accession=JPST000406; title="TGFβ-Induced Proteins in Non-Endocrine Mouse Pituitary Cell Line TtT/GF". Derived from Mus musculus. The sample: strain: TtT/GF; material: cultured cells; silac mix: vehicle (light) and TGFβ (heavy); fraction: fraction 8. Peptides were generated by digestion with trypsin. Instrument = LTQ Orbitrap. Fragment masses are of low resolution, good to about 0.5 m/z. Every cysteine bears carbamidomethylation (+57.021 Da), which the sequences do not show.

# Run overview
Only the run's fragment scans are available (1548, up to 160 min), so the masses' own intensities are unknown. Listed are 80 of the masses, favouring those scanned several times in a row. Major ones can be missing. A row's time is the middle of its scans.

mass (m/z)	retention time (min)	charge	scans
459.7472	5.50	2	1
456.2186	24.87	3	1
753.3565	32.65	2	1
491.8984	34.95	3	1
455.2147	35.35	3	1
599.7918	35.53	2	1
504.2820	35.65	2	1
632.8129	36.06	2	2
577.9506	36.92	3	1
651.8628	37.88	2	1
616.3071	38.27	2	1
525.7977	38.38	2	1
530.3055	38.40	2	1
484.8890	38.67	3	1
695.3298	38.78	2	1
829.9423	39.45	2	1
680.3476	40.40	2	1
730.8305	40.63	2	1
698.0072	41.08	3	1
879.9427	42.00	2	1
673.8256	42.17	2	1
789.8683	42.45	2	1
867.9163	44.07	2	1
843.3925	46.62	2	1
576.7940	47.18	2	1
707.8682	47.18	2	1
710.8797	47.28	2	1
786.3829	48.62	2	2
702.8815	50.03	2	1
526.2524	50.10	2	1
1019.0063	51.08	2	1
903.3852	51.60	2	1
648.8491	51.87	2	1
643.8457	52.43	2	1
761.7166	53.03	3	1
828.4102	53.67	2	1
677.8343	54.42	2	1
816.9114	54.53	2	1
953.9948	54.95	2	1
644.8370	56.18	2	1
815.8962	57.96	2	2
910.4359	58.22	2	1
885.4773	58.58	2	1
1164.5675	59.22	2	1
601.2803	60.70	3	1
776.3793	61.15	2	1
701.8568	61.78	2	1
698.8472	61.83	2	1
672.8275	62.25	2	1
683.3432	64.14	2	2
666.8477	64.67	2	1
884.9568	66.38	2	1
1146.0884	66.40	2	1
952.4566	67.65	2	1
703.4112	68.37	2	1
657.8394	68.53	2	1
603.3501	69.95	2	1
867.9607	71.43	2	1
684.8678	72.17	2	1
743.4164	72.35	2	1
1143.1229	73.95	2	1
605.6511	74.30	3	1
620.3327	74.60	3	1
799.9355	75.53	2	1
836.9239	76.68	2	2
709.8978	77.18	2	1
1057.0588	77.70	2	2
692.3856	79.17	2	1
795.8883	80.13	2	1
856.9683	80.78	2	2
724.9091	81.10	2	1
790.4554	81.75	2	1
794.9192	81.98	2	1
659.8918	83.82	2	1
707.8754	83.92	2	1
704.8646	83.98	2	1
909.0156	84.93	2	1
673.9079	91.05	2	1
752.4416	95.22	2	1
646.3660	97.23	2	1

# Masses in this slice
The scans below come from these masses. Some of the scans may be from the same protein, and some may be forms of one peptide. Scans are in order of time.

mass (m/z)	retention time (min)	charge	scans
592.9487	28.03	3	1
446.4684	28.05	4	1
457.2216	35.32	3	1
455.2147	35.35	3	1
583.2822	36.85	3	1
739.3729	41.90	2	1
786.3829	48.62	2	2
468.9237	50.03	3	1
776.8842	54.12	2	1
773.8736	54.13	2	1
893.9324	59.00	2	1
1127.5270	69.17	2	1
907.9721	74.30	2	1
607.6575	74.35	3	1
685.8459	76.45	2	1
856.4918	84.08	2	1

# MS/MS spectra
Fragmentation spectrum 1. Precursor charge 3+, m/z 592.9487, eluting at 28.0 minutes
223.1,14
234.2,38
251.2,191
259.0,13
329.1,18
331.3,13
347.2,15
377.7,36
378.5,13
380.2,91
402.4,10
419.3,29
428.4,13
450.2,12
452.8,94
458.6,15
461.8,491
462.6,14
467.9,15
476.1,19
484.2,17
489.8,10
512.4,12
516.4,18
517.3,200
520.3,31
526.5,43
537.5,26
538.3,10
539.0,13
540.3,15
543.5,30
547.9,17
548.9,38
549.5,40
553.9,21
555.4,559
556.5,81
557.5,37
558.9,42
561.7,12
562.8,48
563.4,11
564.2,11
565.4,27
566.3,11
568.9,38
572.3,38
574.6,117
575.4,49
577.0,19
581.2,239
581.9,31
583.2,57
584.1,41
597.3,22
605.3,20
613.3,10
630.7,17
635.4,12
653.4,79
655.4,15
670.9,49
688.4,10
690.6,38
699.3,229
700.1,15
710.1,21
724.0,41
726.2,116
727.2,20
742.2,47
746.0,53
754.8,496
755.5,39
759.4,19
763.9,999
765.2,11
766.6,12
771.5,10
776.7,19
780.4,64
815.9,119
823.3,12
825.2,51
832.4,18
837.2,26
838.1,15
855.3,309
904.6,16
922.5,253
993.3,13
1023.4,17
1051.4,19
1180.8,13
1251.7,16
Leading candidate: IHEGCEEPATHNALAK - 99%
Peak identities:
251.2 → b2
377.7 → y7(2+)
380.2 → b3
452.8 → y9-18(2+)
461.8 → y9(2+)
517.3 → y10-18(2+)
526.5 → y10(2+)
555.4 → y15(3+)
562.8 → b10(2+)
581.9 → y11-18(2+)
597.3 → b5
653.4 → y6
670.9 → y12(2+)
699.3 → y13(2+)
724.0 → b13(2+)
726.2 → b6
727.2 → b6 iso1
754.8 → y14-18(2+) or y7
763.9 → y14(2+)
780.4 → b14(2+)
815.9 → b15(2+)
855.3 → b7
922.5 → y9

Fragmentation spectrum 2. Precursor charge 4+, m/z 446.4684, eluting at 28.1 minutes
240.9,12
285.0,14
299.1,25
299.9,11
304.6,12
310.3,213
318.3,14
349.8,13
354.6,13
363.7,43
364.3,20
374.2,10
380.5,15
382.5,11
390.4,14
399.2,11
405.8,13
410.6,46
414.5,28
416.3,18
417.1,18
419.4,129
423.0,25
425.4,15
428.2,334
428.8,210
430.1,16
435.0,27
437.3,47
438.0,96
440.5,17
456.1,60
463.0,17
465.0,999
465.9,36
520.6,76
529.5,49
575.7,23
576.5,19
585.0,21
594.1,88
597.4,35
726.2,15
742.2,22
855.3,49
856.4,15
Against scan 1, the neutral mass is about 6.02 Da heavier. Shared peaks include that scan's b5 and b7. Shifted by that mass, divided by the ion's charge: that scan's y9(2+) to 465.0, y10(2+) to 529.5.
Leading candidate: IHEGCEEPATHNALAK(+6) - 90%
Peak identities:
310.3 → y9(3+)
363.7 → b6(2+)
419.4 → b4-18 or b7-18(2+)
428.2 → b7(2+)
437.3 → b4
465.0 → y9(2+)
529.5 → y10(2+)
585.0 → y11-18(2+)
594.1 → y11(2+)
597.4 → b5
855.3 → b7
856.4 → b7 iso1

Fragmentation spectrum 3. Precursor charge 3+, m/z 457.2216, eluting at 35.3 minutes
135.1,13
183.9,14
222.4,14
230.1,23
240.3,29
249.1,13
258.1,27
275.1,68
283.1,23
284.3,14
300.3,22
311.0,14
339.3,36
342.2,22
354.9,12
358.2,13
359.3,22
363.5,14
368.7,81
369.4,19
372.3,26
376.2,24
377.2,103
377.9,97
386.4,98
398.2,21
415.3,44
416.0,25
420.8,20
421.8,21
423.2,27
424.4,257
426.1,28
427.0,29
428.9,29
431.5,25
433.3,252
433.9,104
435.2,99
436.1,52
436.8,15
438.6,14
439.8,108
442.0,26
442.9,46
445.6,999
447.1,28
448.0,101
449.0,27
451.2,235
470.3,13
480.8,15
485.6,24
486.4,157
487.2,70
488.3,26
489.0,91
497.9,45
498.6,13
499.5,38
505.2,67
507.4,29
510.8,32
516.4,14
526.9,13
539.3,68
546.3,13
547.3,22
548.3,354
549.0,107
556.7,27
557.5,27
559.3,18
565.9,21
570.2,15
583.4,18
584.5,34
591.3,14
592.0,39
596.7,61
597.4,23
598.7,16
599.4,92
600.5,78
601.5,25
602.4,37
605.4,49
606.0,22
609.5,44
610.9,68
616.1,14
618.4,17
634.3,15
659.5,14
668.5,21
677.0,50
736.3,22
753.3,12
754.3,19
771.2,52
Leading candidate: CNTEEHIFVSK(+6) - 99%
Peak identities:
258.1 → b2-17
275.1 → b2
368.7 → y6(2+)
376.2 → b3
377.2 → b6-18(2+)
386.4 → b6(2+)
424.4 → y7-18(2+)
433.3 → y7(2+)
451.2 → precursor-18(3+)
486.4 → y4
505.2 → b4
548.3 → y9(2+)
599.4 → y5
771.2 → b6

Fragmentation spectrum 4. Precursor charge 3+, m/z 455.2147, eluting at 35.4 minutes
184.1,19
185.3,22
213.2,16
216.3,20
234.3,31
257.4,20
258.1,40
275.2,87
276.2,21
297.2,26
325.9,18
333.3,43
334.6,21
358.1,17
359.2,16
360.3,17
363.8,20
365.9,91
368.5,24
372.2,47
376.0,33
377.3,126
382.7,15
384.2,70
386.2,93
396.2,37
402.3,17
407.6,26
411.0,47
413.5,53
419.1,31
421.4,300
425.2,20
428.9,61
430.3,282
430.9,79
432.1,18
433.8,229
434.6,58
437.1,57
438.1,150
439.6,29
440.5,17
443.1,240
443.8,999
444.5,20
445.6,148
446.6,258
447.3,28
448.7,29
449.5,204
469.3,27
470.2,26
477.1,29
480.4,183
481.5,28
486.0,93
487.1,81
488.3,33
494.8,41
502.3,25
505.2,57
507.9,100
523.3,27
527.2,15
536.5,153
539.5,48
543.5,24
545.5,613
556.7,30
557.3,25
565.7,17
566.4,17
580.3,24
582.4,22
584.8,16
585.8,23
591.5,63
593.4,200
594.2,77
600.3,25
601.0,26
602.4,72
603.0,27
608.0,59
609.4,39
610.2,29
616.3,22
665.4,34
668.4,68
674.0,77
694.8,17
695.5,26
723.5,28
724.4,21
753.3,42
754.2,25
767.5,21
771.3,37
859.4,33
Compared with scan 3, the neutral mass is about 6.02 Da lighter. Recurring here: that scan's b2, b4, b6 and b6(2+). Shifted by that mass, divided by the ion's charge: scan 3's y4 to 480.4, y5 to 593.4, y6(2+) to 365.9, y7(2+) to 430.3, y9(2+) to 545.5.
Leading candidate: CNTEEHIFVSK - 99%
Peak identities:
234.3 → y2
275.2 → b2
333.3 → y3
365.9 → y6(2+)
377.3 → b6-18(2+)
386.2 → b6(2+)
421.4 → y7-18(2+)
430.3 → y7(2+)
433.8 → b7-18(2+)
443.1 → b7(2+)
449.5 → precursor-18(3+)
480.4 → y4
481.5 → y4 iso1
486.0 → y8-18(2+)
505.2 → b4
536.5 → y9-18(2+)
545.5 → y9(2+)
593.4 → y5
594.2 → y5 iso1
771.3 → b6

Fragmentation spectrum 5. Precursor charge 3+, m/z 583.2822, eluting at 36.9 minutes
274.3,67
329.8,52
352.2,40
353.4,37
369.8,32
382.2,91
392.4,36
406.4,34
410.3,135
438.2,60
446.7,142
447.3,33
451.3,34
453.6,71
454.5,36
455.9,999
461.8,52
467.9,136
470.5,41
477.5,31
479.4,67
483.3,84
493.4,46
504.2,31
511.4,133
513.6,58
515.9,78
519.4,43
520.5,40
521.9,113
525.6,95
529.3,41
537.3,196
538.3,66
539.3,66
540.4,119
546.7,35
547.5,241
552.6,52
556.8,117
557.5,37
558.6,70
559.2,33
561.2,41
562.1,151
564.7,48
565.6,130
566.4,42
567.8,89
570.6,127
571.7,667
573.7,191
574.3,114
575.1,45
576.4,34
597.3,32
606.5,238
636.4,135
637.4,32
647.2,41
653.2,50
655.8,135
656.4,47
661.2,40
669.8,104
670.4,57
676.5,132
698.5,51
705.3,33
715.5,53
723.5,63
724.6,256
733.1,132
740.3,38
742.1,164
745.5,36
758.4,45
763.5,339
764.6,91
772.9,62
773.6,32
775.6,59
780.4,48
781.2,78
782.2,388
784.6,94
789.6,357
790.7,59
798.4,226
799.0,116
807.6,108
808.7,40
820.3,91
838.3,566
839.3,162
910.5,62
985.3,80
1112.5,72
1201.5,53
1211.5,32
Leading candidate: GQDHVVSDFSEHGSLK(+6) - 99%
Peak identities:
382.2 → y7(2+)
410.3 → y4
438.2 → b4
455.9 → y8(2+)
493.4 → b9(2+)
521.9 → y14(3+)
537.3 → b5
538.3 → b5 iso1
547.5 → y5
556.8 → y10(2+)
606.5 → y11(2+)
636.4 → b6
637.4 → b6 iso1
655.8 → y12(2+)
669.8 → b12(2+)
676.5 → y6
698.5 → b13(2+)
724.6 → y13(2+)
733.1 → b14-18(2+)
742.1 → b14(2+)
763.5 → y7
764.6 → y7 iso1
782.2 → y14(2+)
789.6 → b15-18(2+)
798.4 → b15(2+)
838.3 → b8
839.3 → b8 iso1
910.5 → y8
985.3 → b9
1112.5 → y10
1201.5 → b11
1211.5 → y11

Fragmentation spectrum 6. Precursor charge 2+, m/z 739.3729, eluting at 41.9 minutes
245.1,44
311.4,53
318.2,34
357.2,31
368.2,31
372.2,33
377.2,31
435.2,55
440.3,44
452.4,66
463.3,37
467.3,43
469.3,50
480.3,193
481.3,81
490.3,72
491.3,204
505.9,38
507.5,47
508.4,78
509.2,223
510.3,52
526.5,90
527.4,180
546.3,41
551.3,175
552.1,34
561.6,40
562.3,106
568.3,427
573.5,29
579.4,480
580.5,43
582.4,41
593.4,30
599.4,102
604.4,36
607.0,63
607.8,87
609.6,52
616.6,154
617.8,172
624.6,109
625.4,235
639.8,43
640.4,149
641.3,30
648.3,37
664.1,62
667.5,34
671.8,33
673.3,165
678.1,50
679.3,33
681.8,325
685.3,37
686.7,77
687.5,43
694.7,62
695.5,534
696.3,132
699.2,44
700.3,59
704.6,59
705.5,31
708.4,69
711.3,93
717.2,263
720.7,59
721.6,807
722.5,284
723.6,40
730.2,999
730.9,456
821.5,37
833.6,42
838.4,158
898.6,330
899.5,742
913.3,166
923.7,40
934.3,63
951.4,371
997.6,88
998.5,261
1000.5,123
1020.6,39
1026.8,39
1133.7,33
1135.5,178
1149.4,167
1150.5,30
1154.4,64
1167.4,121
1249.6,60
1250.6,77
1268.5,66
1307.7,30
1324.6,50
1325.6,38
Leading candidate: DLNHVCVISETGK(+6) - 99%
Peak identities:
311.4 → y3
440.3 → y4
452.4 → a4
463.3 → b4-17
480.3 → b4
481.3 → b4 iso1
509.2 → y5-18
527.4 → y5
551.3 → a5
562.3 → b5-17
568.3 → y10(2+)
579.4 → b5
580.5 → b5 iso1
625.4 → y11(2+)
640.4 → y6
641.3 → y6 iso1
681.8 → y12(2+)
711.3 → a6
730.2 → precursor-18(2+)
821.5 → b7-17
838.4 → b7
899.5 → y8
934.3 → b8-17
951.4 → b8
998.5 → y9
1020.6 → b9-18
1135.5 → y10
1149.4 → b10-18
1167.4 → b10
1249.6 → y11
1250.6 → b11-18
1268.5 → b11
1307.7 → b12-18

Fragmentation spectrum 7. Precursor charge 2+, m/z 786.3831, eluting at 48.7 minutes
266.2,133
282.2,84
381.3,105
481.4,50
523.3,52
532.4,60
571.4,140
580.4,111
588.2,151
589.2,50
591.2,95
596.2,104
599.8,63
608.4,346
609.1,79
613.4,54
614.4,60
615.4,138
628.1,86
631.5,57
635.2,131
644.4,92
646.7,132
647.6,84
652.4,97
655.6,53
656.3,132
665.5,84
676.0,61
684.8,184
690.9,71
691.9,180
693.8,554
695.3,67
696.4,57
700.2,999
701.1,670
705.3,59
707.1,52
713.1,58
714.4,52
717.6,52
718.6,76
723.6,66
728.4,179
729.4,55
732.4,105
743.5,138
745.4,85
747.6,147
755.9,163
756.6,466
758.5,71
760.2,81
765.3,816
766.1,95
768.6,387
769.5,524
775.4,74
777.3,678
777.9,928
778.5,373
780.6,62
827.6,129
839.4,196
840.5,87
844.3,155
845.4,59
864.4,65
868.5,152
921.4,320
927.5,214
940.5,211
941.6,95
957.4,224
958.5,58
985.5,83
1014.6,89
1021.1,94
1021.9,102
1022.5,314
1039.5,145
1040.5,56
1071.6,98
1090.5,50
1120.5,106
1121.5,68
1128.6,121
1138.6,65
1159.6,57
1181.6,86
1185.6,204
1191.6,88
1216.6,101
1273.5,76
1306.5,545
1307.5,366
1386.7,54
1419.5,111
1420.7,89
Leading candidate: FNECGHVLYADIK(+6) - 99%
Peak identities:
266.2 → y2
381.3 → y3
591.2 → b5-17 or y10(2+)
596.2 → b10(2+)
615.4 → y5
728.4 → y6
729.4 → y6 iso1
777.3 → precursor-18(2+)
827.6 → y7
844.3 → b7
845.4 → b7 iso1
957.4 → b8
958.5 → b8 iso1
1120.5 → b9
1121.5 → b9 iso1
1181.6 → y10
1191.6 → b10
1306.5 → b11
1307.5 → b11 iso1
1419.5 → b12
1420.7 → b12 iso1

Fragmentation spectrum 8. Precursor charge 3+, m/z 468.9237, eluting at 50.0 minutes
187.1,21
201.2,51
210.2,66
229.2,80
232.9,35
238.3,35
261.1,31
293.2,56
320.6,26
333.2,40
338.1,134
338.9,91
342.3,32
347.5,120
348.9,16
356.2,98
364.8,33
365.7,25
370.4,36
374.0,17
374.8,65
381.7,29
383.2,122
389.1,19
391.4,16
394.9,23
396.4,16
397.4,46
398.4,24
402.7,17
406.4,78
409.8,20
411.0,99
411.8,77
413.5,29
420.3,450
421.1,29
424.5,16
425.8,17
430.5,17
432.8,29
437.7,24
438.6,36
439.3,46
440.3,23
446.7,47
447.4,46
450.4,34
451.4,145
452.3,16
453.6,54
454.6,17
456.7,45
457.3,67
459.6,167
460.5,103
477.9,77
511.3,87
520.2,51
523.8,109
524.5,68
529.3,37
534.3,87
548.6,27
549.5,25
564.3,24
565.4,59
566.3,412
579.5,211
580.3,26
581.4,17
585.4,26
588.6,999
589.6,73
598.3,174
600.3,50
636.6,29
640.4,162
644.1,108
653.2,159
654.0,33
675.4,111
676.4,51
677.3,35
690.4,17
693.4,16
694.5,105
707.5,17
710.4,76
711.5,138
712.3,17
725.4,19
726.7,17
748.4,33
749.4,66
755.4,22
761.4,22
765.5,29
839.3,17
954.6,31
Leading candidate: IHFIEAQDLQGK(+6) - 99%
Peak identities:
210.2 → y2
338.1 → y3
338.9 → y6-18(2+)
347.5 → b6-18(2+) or y6(2+)
356.2 → b6(2+)
383.2 → y7(2+)
420.3 → b7(2+)
451.4 → y4
452.3 → y4 iso1
511.3 → b4
534.3 → b9(2+)
566.3 → y5
598.3 → b10(2+)
640.4 → b5
694.5 → y6
711.5 → b6
712.3 → b6 iso1
765.5 → y7
954.6 → b8

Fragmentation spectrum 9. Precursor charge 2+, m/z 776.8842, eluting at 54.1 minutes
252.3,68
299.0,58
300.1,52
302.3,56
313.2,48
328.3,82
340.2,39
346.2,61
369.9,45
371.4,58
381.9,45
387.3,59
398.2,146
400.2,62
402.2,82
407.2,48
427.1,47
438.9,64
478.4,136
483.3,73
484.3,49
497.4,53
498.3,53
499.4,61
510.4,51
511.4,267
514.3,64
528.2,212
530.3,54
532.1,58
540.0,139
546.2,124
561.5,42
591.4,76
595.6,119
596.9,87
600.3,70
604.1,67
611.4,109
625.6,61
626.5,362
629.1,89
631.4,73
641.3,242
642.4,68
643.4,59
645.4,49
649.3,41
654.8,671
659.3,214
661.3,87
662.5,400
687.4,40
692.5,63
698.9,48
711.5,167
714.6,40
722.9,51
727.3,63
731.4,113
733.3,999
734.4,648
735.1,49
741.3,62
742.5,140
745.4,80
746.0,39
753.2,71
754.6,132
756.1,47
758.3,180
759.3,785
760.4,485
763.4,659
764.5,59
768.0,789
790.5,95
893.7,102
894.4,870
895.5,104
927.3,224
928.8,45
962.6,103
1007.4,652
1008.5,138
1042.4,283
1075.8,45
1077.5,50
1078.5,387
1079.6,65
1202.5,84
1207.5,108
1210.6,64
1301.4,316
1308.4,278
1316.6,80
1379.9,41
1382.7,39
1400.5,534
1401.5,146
Leading candidate: MLTEAIMHDCVVK(+6) - 99%
Peak identities:
252.3 → y2
346.2 → b3
511.4 → y4
528.2 → b5-18
540.0 → y9(2+)
546.2 → b5
626.5 → y5
641.3 → b6-18
642.4 → b6-18 iso1
654.8 → y11(2+)
659.3 → b6
711.5 → y12(2+)
745.4 → y6-18
763.4 → y6
764.5 → y6 iso1
768.0 → precursor-18(2+)
790.5 → b7
894.4 → y7
895.5 → y7 iso1
927.3 → b8
1007.4 → y8
1008.5 → y8 iso1
1042.4 → b9
1078.5 → y9
1079.6 → y9 iso1
1202.5 → b10
1207.5 → y10
1301.4 → b11
1308.4 → y11
1400.5 → b12
1401.5 → b12 iso1

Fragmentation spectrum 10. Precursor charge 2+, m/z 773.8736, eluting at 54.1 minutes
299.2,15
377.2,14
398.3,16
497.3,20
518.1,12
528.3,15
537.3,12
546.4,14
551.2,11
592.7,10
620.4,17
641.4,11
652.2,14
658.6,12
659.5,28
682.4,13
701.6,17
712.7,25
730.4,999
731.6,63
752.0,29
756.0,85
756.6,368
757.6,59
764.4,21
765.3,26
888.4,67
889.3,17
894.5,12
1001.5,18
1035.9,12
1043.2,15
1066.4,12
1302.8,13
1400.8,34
Relative to scan 9, the neutral mass is about 6.02 Da lighter. Recurring here: scan 9's b6 and b12. Shifted by that mass: that scan's y7 to 888.4.
Leading candidate: MLTEAIMHDCVVK - 90%
Peak identities:
659.5 → b6
888.4 → y7
889.3 → y7 iso1
1400.8 → b12

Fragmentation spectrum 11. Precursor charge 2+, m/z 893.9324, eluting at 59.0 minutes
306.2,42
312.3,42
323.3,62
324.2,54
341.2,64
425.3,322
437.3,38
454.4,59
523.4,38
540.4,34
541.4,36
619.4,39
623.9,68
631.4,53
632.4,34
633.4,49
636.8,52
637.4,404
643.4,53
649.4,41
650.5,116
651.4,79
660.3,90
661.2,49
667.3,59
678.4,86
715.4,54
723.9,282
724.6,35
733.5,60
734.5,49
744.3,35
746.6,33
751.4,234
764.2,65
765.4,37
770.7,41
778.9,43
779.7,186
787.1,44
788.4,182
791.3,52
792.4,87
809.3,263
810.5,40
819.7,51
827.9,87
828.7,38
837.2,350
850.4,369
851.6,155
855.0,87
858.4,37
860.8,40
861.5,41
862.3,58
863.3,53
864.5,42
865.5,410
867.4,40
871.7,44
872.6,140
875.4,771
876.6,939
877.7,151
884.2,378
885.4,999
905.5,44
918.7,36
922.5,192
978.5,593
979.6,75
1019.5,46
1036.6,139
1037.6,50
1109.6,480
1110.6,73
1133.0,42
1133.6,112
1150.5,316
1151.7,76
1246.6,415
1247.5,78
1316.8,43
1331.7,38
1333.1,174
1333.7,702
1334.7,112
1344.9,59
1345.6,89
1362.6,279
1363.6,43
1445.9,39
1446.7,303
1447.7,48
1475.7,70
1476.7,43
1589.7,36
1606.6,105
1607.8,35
Leading candidate: NPEISHMLNNPDIMR(+6) - 99%
Peak identities:
323.3 → b3-18
341.2 → b3
425.3 → y3
437.3 → b4-17
454.4 → b4
540.4 → y4
619.4 → y5-18
623.9 → y10(2+)
637.4 → y5
660.3 → b6-18
667.3 → y11(2+)
678.4 → b6
723.9 → y12(2+)
733.5 → y6-18
751.4 → y6
788.4 → y13(2+)
791.3 → b7-18
792.4 → b7-17
809.3 → b7
810.5 → b7 iso1
827.9 → y14-18(2+)
837.2 → y14(2+)
865.5 → y7
905.5 → b8-17
922.5 → b8
978.5 → y8
979.6 → y8 iso1
1019.5 → b9-17
1036.6 → b9
1037.6 → b9 iso1
1109.6 → y9
1110.6 → y9 iso1
1133.6 → b10-17
1150.5 → b10
1151.7 → b10 iso1
1246.6 → y10
1333.7 → y11
1334.7 → y11 iso1
1345.6 → b12-17
1362.6 → b12
1363.6 → b12 iso1
1446.7 → y12
1475.7 → b13
1476.7 → b13 iso1
1589.7 → b14-17
1606.6 → b14
1607.8 → b14 iso1

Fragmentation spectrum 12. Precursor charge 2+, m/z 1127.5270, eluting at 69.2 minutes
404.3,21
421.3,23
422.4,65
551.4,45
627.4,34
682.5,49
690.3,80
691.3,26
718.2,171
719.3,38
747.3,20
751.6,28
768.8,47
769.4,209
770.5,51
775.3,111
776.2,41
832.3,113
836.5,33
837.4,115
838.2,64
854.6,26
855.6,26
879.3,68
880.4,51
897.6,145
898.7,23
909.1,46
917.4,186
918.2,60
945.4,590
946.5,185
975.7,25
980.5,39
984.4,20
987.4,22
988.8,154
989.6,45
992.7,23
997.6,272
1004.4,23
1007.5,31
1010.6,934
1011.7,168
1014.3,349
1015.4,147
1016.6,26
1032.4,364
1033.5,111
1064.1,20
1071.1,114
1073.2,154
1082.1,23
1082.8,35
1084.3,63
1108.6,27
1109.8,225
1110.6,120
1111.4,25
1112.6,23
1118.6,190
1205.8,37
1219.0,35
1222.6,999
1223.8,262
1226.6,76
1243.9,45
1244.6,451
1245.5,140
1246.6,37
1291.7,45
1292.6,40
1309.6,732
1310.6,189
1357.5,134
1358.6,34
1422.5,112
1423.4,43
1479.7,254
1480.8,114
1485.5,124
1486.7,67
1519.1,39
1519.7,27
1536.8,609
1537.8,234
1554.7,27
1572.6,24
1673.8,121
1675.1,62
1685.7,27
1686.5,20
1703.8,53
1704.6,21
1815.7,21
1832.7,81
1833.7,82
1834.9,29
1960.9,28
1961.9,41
Leading candidate: IFCCHGGLSPDLQSMEQIR(+6) - 99%
Peak identities:
404.3 → y3-18
421.3 → b3
422.4 → y3
551.4 → y4
682.5 → y5
690.3 → a5
718.2 → b5
719.3 → b5 iso1
747.3 → a6
769.4 → y6
770.5 → y6 iso1
775.3 → b6
776.2 → b6 iso1
832.3 → b7
837.4 → y15(2+)
897.6 → y7
898.7 → y7 iso1
917.4 → a8 or y16(2+)
945.4 → b8
946.5 → b8 iso1
997.6 → y17(2+)
1004.4 → a9
1010.6 → y8
1011.7 → y8 iso1
1014.3 → b9-18
1015.4 → b9-18 iso1
1032.4 → b9
1033.5 → b9 iso1
1071.1 → y18(2+)
1108.6 → y9-17
1118.6 → precursor-18(2+)
1222.6 → y10
1223.8 → y10 iso1
1226.6 → b11-18
1244.6 → b11
1245.5 → b11 iso1
1291.7 → y11-18
1309.6 → y11
1310.6 → y11 iso1
1357.5 → b12
1358.6 → b12 iso1
1479.7 → y13
1480.8 → y13 iso1
1519.7 → y14-17
1536.8 → y14
1537.8 → y14 iso1
1554.7 → b14-18
1572.6 → b14
1673.8 → y15
1685.7 → b15-18
1686.5 → b15-18 iso1
1703.8 → b15
1704.6 → b15 iso1
1815.7 → b16-17
1832.7 → b16
1833.7 → b16 iso1
1960.9 → b17
1961.9 → b17 iso1

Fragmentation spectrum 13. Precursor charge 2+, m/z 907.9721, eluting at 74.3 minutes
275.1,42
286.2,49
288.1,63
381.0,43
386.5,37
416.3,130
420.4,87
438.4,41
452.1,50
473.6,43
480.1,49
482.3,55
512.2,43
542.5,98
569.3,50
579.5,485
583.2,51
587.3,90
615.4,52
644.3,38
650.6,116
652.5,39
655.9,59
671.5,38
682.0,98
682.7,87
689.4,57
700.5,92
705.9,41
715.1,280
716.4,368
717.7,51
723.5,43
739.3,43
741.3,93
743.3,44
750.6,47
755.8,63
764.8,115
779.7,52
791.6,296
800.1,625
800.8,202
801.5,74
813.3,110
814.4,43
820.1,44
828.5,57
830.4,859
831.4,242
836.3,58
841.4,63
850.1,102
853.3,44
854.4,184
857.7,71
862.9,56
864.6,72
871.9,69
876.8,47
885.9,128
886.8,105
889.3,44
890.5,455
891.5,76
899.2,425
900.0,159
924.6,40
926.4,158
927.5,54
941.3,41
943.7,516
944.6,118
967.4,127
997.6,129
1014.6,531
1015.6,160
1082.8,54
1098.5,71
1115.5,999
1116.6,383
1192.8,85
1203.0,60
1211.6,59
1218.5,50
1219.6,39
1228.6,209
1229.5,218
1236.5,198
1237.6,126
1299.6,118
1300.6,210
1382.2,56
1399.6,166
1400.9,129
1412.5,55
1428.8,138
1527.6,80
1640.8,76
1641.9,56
Leading candidate: TDAVEALTALNHYQIR - 99%
Peak identities:
416.3 → y3
569.3 → b6-18
579.5 → y4
587.3 → b6
650.6 → y11(2+)
700.5 → b7
715.1 → y12(2+)
716.4 → y5
764.8 → y13(2+) or b14(2+)
800.1 → y14(2+)
801.5 → b8
813.3 → y6-17
814.4 → y6-17 iso1
830.4 → y6
831.4 → y6 iso1
854.4 → b9-18
857.7 → y15(2+)
899.2 → precursor-18(2+)
926.4 → y7-17
927.5 → y7-17 iso1
943.7 → y7
944.6 → y7 iso1
997.6 → y8-17
1014.6 → y8
1015.6 → y8 iso1
1098.5 → y9-17
1115.5 → y9
1116.6 → y9 iso1
1218.5 → b12-18
1228.6 → y10
1236.5 → b12
1237.6 → b12 iso1
1299.6 → y11
1399.6 → b13
1428.8 → y12
1527.6 → b14 or y13
1640.8 → b15
1641.9 → b15 iso1

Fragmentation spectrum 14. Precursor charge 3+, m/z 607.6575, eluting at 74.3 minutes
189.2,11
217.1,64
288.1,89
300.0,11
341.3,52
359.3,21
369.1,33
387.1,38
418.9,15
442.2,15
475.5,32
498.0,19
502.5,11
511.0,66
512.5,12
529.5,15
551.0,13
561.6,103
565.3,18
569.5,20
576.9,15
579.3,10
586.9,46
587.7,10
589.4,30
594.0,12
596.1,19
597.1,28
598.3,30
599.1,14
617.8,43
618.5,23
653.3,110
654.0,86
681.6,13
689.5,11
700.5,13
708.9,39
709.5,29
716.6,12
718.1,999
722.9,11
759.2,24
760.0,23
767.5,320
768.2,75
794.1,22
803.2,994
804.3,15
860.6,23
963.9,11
Against scan 13, the neutral mass is about 6.02 Da heavier. Moved by the same mass, divided by the ion's charge: scan 13's y11(2+) to 653.3, y12(2+) to 718.1, y14(2+) to 803.2, y15(2+) to 860.6.
Leading candidate: TDAVEALTALNHYQIR(+6) - 99%
Peak identities:
217.1 → b2
288.1 → b3
387.1 → b4
475.5 → y7(2+)
511.0 → y8(2+)
561.6 → y9(2+)
617.8 → y10(2+)
653.3 → y11(2+)
708.9 → y12-18(2+)
718.1 → y12(2+)
767.5 → y13(2+)
794.1 → y14-18(2+)
803.2 → y14(2+)
860.6 → y15(2+)

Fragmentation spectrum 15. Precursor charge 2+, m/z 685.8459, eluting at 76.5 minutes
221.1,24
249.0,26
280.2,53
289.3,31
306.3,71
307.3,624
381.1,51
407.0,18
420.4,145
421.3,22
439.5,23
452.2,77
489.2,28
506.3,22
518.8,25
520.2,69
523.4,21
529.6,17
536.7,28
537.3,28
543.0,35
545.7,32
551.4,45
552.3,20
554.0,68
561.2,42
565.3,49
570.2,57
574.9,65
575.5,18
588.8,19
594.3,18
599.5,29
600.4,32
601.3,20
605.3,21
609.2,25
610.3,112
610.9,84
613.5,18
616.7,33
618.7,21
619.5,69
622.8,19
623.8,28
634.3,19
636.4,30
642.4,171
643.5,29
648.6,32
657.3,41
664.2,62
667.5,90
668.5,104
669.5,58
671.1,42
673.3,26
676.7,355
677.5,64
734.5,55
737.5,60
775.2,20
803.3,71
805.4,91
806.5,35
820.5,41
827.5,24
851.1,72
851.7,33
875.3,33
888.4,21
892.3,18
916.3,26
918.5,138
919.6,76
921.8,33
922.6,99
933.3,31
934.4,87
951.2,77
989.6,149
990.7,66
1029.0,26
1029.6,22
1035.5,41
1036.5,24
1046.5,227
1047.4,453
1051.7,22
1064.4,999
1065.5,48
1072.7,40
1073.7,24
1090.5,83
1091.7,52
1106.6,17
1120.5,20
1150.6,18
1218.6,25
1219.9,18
Leading candidate: YGDLANWMIPGK(+6) - 99%
Peak identities:
221.1 → b2
307.3 → y3
420.4 → y4
520.2 → b5
551.4 → y5
552.3 → y5 iso1
634.3 → b6
676.7 → precursor-18(2+)
737.5 → y6
803.3 → b7-17
820.5 → b7
922.6 → y8
933.3 → b8-18
934.4 → b8-17
1035.5 → y9
1046.5 → b9-18
1047.4 → b9-17
1064.4 → b9
1065.5 → b9 iso1
1218.6 → b11

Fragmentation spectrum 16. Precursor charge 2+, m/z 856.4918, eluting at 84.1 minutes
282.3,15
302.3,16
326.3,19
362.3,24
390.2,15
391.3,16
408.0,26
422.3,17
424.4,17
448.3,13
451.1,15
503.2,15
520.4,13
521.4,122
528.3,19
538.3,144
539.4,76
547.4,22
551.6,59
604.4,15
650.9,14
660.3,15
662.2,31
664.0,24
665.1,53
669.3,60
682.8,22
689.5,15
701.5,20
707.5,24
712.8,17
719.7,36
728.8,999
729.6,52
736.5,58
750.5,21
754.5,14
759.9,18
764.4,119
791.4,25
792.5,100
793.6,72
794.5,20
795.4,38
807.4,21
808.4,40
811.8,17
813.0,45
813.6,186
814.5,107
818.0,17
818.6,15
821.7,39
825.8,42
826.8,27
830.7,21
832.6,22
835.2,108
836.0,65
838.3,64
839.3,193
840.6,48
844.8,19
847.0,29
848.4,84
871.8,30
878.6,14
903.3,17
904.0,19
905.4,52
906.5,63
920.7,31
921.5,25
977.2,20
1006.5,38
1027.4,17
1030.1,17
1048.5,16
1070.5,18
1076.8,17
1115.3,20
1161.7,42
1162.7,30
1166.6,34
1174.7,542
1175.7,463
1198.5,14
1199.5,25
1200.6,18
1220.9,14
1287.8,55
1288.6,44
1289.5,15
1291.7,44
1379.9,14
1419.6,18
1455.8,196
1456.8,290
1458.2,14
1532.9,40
Leading candidate: NAAPALPATLGALEQLR(+6) - 99%
Peak identities:
521.4 → b6-17
538.3 → b6
728.8 → y14(2+)
764.4 → y15(2+)
792.5 → y7
807.4 → b9
848.4 → precursor-17(2+)
920.7 → b10
1006.5 → y9
1161.7 → b13
1162.7 → b13 iso1
1174.7 → y11
1175.7 → y11 iso1
1287.8 → y12
1455.8 → y14

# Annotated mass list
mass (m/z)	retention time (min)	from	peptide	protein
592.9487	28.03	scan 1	IHEGCEEPATHNALAK	Cltc
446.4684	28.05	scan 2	IHEGCEEPATHNALAK(+6)	Cltc
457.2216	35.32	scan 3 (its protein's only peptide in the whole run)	CNTEEHIFVSK(+6)	Lamp1 (rests on one peptide)
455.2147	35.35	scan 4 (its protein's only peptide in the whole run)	CNTEEHIFVSK	Lamp1 (rests on one peptide)
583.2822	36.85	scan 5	GQDHVVSDFSEHGSLK(+6)	Aldh18a1
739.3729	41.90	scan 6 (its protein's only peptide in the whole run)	DLNHVCVISETGK(+6)	Hprt1 (rests on one peptide)
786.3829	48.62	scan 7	FNECGHVLYADIK(+6)	Hnrnpm
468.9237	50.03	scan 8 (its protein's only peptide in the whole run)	IHFIEAQDLQGK(+6)	Esyt2 (rests on one peptide)
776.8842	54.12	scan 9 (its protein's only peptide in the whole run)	MLTEAIMHDCVVK(+6)	Eif4g1 (or a close relative) (rests on one peptide)
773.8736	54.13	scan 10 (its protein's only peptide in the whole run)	MLTEAIMHDCVVK	Eif4g1 (or a close relative) (rests on one peptide)
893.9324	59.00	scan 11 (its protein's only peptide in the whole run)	NPEISHMLNNPDIMR(+6)	Ubqln1 (rests on one peptide)
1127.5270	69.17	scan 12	IFCCHGGLSPDLQSMEQIR(+6)	Ppp1ca (or a close relative)
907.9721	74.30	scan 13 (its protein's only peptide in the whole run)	TDAVEALTALNHYQIR	Hnrnpll (rests on one peptide)
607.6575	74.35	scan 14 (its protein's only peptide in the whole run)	TDAVEALTALNHYQIR(+6)	Hnrnpll (rests on one peptide)
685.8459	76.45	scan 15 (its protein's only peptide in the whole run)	YGDLANWMIPGK(+6)	Oxct1 (rests on one peptide)
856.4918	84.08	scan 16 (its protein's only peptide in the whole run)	NAAPALPATLGALEQLR(+6)	Colgalt1 (rests on one peptide)